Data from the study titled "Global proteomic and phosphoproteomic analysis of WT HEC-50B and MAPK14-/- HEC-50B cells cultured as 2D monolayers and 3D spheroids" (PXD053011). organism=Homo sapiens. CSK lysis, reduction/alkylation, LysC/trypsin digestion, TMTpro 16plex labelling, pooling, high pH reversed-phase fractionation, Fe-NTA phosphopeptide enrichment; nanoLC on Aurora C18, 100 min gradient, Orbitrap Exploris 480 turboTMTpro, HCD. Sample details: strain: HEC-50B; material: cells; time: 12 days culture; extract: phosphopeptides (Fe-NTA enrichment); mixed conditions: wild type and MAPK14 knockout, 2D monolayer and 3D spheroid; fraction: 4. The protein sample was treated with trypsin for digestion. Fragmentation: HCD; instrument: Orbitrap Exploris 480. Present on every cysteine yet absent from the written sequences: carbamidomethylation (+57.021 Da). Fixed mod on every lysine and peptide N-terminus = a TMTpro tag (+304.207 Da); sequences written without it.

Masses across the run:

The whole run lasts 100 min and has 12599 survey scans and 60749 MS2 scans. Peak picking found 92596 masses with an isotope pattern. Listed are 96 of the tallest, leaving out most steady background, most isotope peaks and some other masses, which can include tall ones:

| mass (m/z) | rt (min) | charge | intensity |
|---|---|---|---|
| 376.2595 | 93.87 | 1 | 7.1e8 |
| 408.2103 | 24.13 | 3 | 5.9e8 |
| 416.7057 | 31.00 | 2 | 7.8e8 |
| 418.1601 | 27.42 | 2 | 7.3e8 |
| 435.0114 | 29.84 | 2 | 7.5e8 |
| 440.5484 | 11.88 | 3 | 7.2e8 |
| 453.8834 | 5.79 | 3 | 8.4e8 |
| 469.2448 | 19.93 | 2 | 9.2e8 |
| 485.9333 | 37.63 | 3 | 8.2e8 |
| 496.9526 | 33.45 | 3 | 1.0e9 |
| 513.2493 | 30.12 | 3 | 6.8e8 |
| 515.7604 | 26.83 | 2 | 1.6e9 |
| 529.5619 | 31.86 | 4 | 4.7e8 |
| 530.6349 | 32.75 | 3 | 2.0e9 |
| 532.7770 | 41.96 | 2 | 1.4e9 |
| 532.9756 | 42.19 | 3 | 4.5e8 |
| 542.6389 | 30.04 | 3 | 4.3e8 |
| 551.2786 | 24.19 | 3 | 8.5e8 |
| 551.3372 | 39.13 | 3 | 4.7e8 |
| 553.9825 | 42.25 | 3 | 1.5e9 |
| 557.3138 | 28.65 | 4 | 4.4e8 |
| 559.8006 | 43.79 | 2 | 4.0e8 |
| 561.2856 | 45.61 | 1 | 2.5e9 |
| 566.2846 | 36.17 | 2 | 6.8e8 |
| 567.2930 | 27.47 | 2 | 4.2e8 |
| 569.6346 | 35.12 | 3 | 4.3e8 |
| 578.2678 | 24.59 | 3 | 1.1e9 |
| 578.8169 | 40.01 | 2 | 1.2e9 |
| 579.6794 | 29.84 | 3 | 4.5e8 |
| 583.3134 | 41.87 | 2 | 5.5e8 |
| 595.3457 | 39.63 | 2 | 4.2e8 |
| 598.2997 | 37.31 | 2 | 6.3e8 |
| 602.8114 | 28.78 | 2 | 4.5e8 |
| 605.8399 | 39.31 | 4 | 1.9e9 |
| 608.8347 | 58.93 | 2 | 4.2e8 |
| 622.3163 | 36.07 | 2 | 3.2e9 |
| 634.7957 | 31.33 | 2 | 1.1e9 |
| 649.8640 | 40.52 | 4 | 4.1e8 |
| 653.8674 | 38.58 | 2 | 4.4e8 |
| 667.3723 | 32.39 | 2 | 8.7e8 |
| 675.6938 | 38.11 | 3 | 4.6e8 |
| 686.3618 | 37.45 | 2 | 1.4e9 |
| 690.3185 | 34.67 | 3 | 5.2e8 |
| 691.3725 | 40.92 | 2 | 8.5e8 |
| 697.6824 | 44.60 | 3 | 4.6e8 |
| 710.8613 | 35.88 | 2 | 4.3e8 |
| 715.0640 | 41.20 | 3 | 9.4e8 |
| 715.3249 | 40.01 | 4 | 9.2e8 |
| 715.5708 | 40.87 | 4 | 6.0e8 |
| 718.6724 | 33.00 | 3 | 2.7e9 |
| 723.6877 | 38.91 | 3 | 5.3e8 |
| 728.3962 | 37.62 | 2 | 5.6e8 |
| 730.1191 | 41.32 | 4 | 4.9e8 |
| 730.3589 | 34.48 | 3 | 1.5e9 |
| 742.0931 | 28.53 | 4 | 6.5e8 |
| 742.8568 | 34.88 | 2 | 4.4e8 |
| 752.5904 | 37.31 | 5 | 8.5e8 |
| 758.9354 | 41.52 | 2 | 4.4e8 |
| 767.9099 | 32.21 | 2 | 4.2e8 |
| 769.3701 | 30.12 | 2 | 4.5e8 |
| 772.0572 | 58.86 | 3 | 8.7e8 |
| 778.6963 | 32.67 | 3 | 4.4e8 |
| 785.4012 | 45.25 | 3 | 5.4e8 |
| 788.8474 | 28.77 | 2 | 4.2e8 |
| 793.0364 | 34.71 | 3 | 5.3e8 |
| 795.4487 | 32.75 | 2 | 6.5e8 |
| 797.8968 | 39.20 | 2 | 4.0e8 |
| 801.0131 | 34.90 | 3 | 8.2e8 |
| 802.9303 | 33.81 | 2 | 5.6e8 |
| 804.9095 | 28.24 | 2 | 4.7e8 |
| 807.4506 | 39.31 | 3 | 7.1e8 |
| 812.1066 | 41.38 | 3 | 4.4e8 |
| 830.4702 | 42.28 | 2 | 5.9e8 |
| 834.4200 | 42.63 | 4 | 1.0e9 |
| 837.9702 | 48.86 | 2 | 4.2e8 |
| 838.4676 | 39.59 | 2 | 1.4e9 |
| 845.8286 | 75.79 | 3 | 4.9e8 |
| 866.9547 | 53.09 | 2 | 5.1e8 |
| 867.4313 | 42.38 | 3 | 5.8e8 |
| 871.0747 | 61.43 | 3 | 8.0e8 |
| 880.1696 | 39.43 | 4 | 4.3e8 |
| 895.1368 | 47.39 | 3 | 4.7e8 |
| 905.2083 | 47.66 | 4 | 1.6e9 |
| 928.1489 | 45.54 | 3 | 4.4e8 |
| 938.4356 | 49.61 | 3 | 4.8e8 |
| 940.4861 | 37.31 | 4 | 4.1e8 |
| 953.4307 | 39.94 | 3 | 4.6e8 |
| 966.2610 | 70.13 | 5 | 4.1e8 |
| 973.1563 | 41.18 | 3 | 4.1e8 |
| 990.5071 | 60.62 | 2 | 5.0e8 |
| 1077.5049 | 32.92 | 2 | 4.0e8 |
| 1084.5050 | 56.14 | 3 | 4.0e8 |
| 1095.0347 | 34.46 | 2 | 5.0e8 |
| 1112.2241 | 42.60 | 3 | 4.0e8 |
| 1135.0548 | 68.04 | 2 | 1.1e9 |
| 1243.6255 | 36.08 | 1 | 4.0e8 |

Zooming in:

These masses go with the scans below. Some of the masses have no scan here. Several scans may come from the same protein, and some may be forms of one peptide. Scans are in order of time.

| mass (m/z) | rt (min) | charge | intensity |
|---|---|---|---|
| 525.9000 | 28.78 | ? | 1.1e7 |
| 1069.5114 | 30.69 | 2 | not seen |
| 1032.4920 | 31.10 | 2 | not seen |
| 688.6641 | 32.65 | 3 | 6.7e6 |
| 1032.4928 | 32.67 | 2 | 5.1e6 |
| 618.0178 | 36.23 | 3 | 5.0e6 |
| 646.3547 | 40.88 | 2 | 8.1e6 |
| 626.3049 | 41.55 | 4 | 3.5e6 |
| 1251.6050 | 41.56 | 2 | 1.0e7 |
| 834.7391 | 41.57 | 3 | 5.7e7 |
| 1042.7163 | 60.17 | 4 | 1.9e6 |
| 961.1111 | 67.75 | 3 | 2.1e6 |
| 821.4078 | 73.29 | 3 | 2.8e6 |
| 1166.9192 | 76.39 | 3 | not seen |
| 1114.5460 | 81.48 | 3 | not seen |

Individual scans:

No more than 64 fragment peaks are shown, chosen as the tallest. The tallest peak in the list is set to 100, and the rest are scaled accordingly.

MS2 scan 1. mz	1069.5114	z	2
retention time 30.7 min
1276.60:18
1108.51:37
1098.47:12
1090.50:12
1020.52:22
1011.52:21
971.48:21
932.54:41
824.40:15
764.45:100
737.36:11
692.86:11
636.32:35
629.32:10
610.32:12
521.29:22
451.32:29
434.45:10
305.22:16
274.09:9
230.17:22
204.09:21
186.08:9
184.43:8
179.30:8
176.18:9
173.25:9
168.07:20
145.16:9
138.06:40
Putative peptide: TDDTSSQS(ph)PAPSEK
Reliability: strong, 85%
Close rivals: TDDTSS(ph)QSPAPSEK (very weak, 10%)
Protein: Ski oncogene (SKI, P12755)
Assigned peaks (best match):
451.32  y1
764.45  y4
932.54  y6
521.29  b2
636.32  b3
737.36  b4
824.40  b5
1108.51  b8-H3PO4
1276.60  b10-H3PO4
1020.52  parent-H3PO4++
305.22  whole tag

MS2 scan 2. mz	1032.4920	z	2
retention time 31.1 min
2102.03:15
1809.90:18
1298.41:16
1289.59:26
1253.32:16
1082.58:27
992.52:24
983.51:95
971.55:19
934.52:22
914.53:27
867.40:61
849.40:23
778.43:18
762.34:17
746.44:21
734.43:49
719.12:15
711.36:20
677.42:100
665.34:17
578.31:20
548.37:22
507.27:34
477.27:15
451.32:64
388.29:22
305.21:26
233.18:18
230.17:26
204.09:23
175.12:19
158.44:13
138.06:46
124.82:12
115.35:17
Putative peptide: SDASSDQGPAS(ph)PEK
Reliability: very strong, 99%
Protein: Bridge-like lipid transfer protein family member 3A (BLTP3A, Q6BDS2)
Assigned peaks:
451.32  y1
677.42  y3
507.27  b2
578.31  b3
665.34  b4
867.40  b6
746.44  y4-H3PO4
914.53  y6-H3PO4
971.55  y7-H3PO4
849.40  b6-H2O
1289.59  b11-H3PO4
983.51  parent-H3PO4++
305.21  whole tag

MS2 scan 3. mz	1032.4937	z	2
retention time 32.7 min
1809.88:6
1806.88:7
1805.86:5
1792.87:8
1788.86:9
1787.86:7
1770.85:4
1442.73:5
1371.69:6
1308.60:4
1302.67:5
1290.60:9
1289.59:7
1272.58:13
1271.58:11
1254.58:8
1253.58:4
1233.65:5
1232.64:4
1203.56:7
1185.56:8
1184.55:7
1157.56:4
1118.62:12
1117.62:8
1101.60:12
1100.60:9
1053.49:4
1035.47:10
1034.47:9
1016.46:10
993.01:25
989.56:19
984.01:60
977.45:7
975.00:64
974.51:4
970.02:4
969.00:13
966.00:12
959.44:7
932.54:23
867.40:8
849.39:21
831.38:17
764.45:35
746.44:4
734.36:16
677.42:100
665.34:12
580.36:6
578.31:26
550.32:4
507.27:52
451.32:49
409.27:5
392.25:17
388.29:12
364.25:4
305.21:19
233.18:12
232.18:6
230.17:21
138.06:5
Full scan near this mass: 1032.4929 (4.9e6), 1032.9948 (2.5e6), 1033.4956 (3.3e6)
Same precursor as scan 2, but 2 min later. A modification may sit on another residue here, which would move the fragments between the two sites. Shared peaks include that scan's b2, b3, b4, y1 and y3.
Putative peptide: SDASS(ph)DQGPASPEK
Reliability: very strong, 98%
Protein: Bridge-like lipid transfer protein family member 3A (BLTP3A, Q6BDS2)
Assigned peaks:
451.32  y1
580.36  y2
677.42  y3
764.45  y4
932.54  y6
989.56  y7
1117.62  y8
1232.64  y9
392.25  b1
507.27  b2
578.31  b3
665.34  b4
746.44  y4-H2O
1100.60  y8-NH3
734.36  b5-H3PO4
849.39  b6-H3PO4
977.45  b7-H3PO4
1034.47  b8-H3PO4
1289.59  b11-H3PO4
364.25  a1
550.32  a3
305.21  whole tag
1035.47  b8-H3PO4 M+1
1101.60  y8-NH3 M+1
1233.65  y9 M+1
1290.60  b11-H3PO4 M+1

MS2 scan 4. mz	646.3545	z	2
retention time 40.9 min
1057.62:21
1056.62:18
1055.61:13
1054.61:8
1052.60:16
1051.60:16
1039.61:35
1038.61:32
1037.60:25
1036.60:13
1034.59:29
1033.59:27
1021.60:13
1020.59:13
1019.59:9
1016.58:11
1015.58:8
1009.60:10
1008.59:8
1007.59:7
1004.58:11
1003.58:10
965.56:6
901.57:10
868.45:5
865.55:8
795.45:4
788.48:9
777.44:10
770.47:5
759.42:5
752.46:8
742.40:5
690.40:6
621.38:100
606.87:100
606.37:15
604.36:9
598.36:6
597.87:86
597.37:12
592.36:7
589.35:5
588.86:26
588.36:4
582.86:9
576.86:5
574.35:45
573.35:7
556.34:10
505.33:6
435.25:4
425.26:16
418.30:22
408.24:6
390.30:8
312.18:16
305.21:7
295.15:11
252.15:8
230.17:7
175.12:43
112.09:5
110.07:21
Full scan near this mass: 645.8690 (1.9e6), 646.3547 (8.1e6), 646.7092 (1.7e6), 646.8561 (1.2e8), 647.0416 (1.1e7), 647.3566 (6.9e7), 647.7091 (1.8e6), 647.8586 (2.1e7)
Putative peptide: no confident match

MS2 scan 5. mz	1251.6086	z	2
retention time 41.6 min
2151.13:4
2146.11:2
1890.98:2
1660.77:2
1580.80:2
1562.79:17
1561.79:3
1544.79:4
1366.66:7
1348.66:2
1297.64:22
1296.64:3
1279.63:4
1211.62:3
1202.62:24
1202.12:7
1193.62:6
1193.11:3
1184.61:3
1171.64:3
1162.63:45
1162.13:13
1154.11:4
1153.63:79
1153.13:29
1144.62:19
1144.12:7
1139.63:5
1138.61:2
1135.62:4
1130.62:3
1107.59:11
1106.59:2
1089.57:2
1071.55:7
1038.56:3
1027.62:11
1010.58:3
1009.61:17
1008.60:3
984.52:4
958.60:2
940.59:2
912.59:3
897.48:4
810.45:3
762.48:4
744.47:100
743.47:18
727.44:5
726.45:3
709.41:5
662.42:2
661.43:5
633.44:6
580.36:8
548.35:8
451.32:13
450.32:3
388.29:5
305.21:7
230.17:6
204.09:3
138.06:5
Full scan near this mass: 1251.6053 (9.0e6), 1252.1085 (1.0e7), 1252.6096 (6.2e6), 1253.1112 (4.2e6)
Putative peptide: SRLT(ph)PVS(ph)PESSSTEEK
Reliability: very strong, 98%
Protein: Sequestosome-1 (SQSTM1, Q13501)
Assigned peaks:
451.32  y1
580.36  y2
709.41  y3
810.45  y4
897.48  y5
984.52  y6
1071.55  y7
1297.64  y9
1660.77  y12
548.35  b2
661.43  b3
1038.56  b6
1279.63  y9-H2O
1366.66  y10-H3PO4
1562.79  y12-H3PO4
744.47  b4-H3PO4
940.59  b6-H3PO4
1107.59  b7-H3PO4
633.44  a3
1010.58  a6
1202.62  parent-H3PO4++
305.21  whole tag

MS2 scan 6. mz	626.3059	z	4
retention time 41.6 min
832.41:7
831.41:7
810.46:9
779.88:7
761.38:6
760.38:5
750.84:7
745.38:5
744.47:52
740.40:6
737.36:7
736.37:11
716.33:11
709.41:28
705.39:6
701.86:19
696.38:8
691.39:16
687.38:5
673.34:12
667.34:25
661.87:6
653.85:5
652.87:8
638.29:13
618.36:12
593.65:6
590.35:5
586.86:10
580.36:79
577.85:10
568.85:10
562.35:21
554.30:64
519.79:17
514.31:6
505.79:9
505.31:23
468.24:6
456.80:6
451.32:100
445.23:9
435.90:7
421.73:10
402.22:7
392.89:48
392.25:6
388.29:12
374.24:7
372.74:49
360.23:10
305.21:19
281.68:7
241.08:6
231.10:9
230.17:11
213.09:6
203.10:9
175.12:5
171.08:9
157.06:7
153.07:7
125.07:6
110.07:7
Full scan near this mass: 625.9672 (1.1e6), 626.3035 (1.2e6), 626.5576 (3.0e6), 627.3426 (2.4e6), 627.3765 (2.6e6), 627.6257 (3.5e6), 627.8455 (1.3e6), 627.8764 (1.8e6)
Same neutral mass as scan 5, in a different charge state and at about the same time. Recurring here: scan 5's y1, y2, y3 and y4.
Putative peptide: SRLT(ph)PVS(ph)PESSSTEEK
Reliability: strong, 90%
Close rivals: S(ph)RLTPVS(ph)PESSSTEEK (very weak, 5%)
Protein: Sequestosome-1 (SQSTM1, Q13501)
Assigned peaks (best match):
451.32  y1
580.36  y2
709.41  y3
810.46  y4
392.25  b1
421.73  b4++
519.79  b6++
716.33  b9++
562.35  y2-H2O
281.68  y2-H2O++
691.39  y3-H2O
744.47  b4-H3PO4
372.74  b4-H3PO4++
554.30  b7-H3PO4++
667.34  b9-H3PO4++
750.84  b10-H2O++
203.10  int TE-CO
213.09  int TE-H2O
231.10  int TE
305.21  whole tag

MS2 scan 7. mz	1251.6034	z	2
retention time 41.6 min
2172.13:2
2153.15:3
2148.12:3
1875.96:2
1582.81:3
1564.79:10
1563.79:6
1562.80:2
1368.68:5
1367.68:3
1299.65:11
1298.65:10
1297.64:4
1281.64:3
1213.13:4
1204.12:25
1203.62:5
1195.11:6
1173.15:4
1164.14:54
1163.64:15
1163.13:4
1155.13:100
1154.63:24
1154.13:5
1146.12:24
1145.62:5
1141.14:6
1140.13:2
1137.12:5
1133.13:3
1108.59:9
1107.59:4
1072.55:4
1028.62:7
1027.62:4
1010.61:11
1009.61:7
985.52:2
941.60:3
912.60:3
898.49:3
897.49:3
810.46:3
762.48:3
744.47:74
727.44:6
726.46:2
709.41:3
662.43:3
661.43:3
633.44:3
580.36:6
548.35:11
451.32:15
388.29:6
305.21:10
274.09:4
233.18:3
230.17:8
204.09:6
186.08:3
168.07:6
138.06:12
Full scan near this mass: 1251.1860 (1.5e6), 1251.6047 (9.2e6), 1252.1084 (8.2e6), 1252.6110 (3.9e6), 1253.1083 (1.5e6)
Same neutral mass as scan 6, in a different charge state and at about the same time. Recurring here: that scan's y1, y2, y3 and y4.
Putative peptide: SRLT(ph)PVS(ph)PESSSTEEK
Reliability: weak, 60%
Close rivals: SRLTPVS(ph)PES(ph)SSTEEK (very weak, 10%); SRLTPVS(ph)PESS(ph)STEEK (very weak, 10%); SRLT(ph)PVSPES(ph)SSTEEK (very weak, 10%)
Protein: Sequestosome-1 (SQSTM1, Q13501)
Assigned peaks (best match):
451.32  y1
580.36  y2
709.41  y3
810.46  y4
897.49  y5
1297.64  y9
548.35  b2
661.43  b3
1562.80  y12-H3PO4
744.47  b4-H3PO4
1107.59  b7-H3PO4
633.44  a3
305.21  whole tag
898.49  y5 M+1

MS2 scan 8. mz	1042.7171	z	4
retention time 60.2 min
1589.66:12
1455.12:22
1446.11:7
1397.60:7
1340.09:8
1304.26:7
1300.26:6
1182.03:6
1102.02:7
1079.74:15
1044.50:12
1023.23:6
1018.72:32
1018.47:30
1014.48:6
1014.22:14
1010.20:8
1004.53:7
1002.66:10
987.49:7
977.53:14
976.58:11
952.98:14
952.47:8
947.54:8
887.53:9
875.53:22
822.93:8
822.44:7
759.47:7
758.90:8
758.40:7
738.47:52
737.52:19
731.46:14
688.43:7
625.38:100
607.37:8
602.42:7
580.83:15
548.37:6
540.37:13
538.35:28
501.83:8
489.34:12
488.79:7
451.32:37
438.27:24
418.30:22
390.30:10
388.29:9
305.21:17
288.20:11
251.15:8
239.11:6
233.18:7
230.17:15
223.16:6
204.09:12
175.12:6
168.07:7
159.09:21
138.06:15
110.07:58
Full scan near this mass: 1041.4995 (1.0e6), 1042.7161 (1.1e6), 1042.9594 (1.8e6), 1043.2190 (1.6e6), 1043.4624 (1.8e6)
Putative peptide: IALESEGRPEEQMES(ph)DNCSGGDDDWTHLSSK
Reliability: moderate, 80%
Close rivals: IALESEGRPEEQMESDNCS(ph)GGDDDWTHLSSK (very weak, 20%)
Protein: Sequestosome-1 (SQSTM1, Q13501)
Assigned peaks (best match):
451.32  y1
538.35  y2
625.38  y3
738.47  y4
875.53  y5
438.27  y5++
976.58  y6
488.79  y6++
418.30  b1
489.34  b2
602.42  b3
731.46  b4
947.54  b6
580.83  b8++
758.40  b11++
822.44  b12++
952.47  b14++
607.37  y3-H2O
1044.50  b16-H3PO4++
390.30  a1
223.16  int HL-CO
239.11  int TH
251.15  int HL
110.07  imm H
159.09  imm W
305.21  whole tag
758.90  b11++ M+1
822.93  b12++ M+1
952.98  b14++ M+1

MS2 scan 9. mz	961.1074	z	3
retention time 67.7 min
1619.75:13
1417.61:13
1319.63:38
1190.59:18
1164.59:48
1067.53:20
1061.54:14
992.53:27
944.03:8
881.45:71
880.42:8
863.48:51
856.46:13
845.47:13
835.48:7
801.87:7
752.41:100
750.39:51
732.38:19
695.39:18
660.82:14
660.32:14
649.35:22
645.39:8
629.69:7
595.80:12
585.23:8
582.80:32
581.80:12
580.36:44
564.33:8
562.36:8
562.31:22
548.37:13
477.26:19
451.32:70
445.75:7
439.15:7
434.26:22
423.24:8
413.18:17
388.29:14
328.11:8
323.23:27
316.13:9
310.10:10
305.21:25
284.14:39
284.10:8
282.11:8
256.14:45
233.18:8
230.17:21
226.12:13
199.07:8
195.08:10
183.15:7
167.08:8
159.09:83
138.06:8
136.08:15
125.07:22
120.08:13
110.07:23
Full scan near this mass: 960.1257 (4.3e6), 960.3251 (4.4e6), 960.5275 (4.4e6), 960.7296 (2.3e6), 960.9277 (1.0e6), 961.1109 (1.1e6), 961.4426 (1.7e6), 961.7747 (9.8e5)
Putative peptide: EQSTLES(ph)EEWNPWEGDEK
Reliability: very strong, 99%
Protein: Ribitol-5-phosphate xylosyltransferase 1 (RXYLT1, Q9Y2B1)
Assigned peaks:
451.32  y1
580.36  y2
695.39  y3
752.41  y4
881.45  y5
1067.53  y6
1164.59  y7
582.80  y7++
434.26  b1
649.35  b3
750.39  b4
863.48  b5
992.53  b6
1417.61  b9
562.36  y2-H2O
732.38  b4-H2O
845.47  b5-H2O
1061.54  b7-H3PO4
1190.59  b8-H3PO4
1319.63  b9-H3PO4
1619.75  b11-H3PO4
835.48  a5
256.14  int PW-CO
284.14  int PW
316.13  int EW
413.18  int PWE
585.23  int PWEGD
159.09  imm W
305.21  whole tag

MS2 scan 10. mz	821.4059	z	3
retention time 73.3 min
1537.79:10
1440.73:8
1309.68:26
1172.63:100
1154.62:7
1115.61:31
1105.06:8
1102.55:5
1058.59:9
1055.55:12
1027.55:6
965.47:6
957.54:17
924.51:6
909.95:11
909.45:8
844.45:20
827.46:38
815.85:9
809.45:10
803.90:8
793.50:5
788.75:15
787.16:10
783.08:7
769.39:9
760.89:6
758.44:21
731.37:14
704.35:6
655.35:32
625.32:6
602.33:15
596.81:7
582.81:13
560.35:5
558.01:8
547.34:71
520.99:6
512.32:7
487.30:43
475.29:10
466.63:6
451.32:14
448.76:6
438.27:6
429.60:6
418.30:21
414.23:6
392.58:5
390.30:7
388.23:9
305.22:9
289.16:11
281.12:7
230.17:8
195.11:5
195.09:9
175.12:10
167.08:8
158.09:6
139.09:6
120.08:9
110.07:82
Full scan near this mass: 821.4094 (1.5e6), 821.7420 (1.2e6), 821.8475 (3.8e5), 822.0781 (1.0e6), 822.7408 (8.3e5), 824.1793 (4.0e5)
Putative peptide: LEPNS(ph)PMHGGTLLEDVVGGR
Reliability: very strong, 99%
Protein: HAUS augmin-like complex subunit 6 (HAUS6, Q7Z4H7)
Assigned peaks:
175.12  y1
289.16  y3
388.23  y4
487.30  y5
602.33  y6
731.37  y7
844.45  y8
957.54  y9
1058.59  y10
1115.61  y11
1172.63  y12
1309.68  y13
655.35  y13++
1440.73  y14
1537.79  y15
769.39  y15++
418.30  b1
547.34  b2
758.44  b4
158.09  y1-NH3
1154.62  y12-H2O
803.90  y16-H3PO4++
909.45  y18-H3PO4++
827.46  b5-H3PO4
924.51  b6-H3PO4
1055.55  b7-H3PO4
596.81  b8-H3PO4++
625.32  b9-H3PO4++
704.35  b11-H3PO4++
390.30  a1
788.75  parent-H3PO4+++
195.09  int HG
110.07  imm H
305.22  whole tag
909.95  y18-H3PO4++ M+1

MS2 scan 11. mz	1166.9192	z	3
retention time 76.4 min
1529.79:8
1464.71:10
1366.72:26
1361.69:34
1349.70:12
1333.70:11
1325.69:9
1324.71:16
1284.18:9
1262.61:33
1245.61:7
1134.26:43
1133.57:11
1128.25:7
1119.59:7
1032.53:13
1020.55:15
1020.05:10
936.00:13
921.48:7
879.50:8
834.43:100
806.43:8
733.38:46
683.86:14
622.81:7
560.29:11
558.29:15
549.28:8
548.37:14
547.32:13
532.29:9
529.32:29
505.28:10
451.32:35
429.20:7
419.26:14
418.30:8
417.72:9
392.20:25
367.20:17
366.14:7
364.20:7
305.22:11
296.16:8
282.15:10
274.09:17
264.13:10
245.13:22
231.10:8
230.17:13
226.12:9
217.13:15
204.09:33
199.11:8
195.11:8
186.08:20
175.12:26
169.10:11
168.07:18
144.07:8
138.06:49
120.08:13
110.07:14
Putative peptide: NQGETPTTEVPAPFFLPASLSANNT(ph)PTRR selected as M+1
Reliability: weak, 55%
Close rivals: NQGETPTTEVPAPFFLPASLS(ph)ANNTPTRR selected as M+1 (very weak, 15%); NQGETPTTEVPAPFFLPAS(ph)LSANNTPTRR selected as M+1 (very weak, 15%)
Protein: Cell division cycle protein 23 homolog (CDC23, Q9UJX2)
Assigned peaks (best match):
175.12  y1
529.32  y4
1464.71  y13
419.26  b1
547.32  b2
733.38  b4
834.43  b5
1032.53  b7
1133.57  b8
1262.61  b9
1361.69  b10
1529.79  b12
1366.72  y13-H3PO4
683.86  y13-H3PO4++
936.00  y17-H3PO4++
1020.05  y19-H3PO4++
806.43  a5
1333.70  a10
392.20  int PFF
429.20  int ETPT
505.28  int PFFL
560.29  int PAPFF
120.08  imm F
305.22  whole tag
1020.55  y19-H3PO4++ M+1

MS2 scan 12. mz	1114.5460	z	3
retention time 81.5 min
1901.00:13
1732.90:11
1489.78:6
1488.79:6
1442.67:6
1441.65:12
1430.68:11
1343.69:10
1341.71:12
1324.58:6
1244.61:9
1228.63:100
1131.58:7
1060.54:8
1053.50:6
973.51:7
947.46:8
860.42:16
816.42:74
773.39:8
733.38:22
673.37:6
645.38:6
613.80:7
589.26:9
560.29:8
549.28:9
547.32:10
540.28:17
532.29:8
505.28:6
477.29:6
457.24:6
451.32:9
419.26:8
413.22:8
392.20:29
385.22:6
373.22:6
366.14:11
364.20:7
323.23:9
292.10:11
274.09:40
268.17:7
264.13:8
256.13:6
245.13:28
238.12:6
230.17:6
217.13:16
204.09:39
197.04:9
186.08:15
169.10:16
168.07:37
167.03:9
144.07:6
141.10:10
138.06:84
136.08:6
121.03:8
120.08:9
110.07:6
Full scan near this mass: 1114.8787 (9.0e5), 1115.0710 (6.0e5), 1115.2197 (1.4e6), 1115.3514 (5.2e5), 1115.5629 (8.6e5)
Putative peptide: NQGET(ph)PTTEVPAPFFLPASLSANNTPTR
Reliability: strong, 95%
Protein: Cell division cycle protein 23 homolog (CDC23, Q9UJX2)
Assigned peaks:
373.22  y3
773.39  y7
860.42  y8
973.51  y9
1060.54  y10
1131.58  y11
1228.63  y12
1341.71  y13
1488.79  y14
1732.90  y16
1901.00  y18
419.26  b1
547.32  b2
733.38  b4
1441.65  b10
457.24  y4-NH3
816.42  b5-H3PO4
1244.61  b9-H3PO4
1324.58  b9-H2O
1343.69  b10-H3PO4
238.12  int PAS-H2O
256.13  int PAS
268.17  int VPA
392.20  int PFF
413.22  int PAPF
505.28  int PFFL
560.29  int PAPFF
673.37  int PAPFFL
120.08  imm F
1489.78  y14 M+1

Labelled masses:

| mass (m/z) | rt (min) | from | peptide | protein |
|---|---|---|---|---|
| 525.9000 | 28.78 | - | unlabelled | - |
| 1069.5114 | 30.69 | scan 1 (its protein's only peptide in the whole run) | TDDTSSQS(ph)PAPSEK (site uncertain) | SKI (rests on one peptide) |
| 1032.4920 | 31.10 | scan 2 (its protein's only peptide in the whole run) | SDASSDQGPAS(ph)PEK | BLTP3A (rests on one peptide) |
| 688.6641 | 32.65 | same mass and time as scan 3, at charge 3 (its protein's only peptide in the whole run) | SDASS(ph)DQGPASPEK | BLTP3A (rests on one peptide) |
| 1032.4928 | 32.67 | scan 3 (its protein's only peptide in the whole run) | SDASS(ph)DQGPASPEK | BLTP3A (rests on one peptide) |
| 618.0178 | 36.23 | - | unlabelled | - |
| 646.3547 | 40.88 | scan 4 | unlabelled | - |
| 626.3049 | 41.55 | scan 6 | SRLT(ph)PVS(ph)PESSSTEEK (site uncertain) | SQSTM1 |
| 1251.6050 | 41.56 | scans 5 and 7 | SRLT(ph)PVS(ph)PESSSTEEK | SQSTM1 |
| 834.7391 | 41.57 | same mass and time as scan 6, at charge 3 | SRLT(ph)PVS(ph)PESSSTEEK (site uncertain) | SQSTM1 |
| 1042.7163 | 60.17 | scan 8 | IALESEGRPEEQMES(ph)DNCSGGDDDWTHLSSK (site uncertain) | SQSTM1 |
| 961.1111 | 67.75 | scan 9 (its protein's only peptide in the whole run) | EQSTLES(ph)EEWNPWEGDEK | RXYLT1 (rests on one peptide) |
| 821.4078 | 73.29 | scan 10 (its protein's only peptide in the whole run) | LEPNS(ph)PMHGGTLLEDVVGGR | HAUS6 (rests on one peptide) |
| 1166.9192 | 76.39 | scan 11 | NQGETPTTEVPAPFFLPASLSANNT(ph)PTRR selected as M+1 (site uncertain) | CDC23 |
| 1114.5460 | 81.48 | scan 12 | NQGET(ph)PTTEVPAPFFLPASLSANNTPTR | CDC23 |

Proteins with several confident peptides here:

- Scans 5, 6, 7 and 8: 2 peptides of Sequestosome-1 (SQSTM1, Q13501). These scans cover residues 266-281 and 314-344 of its 440 residues.
- Scans 11 and 12: 2 peptides of Cell division cycle protein 23 homolog (CDC23, Q9UJX2). These scans cover residues 558-586 of its 597 residues.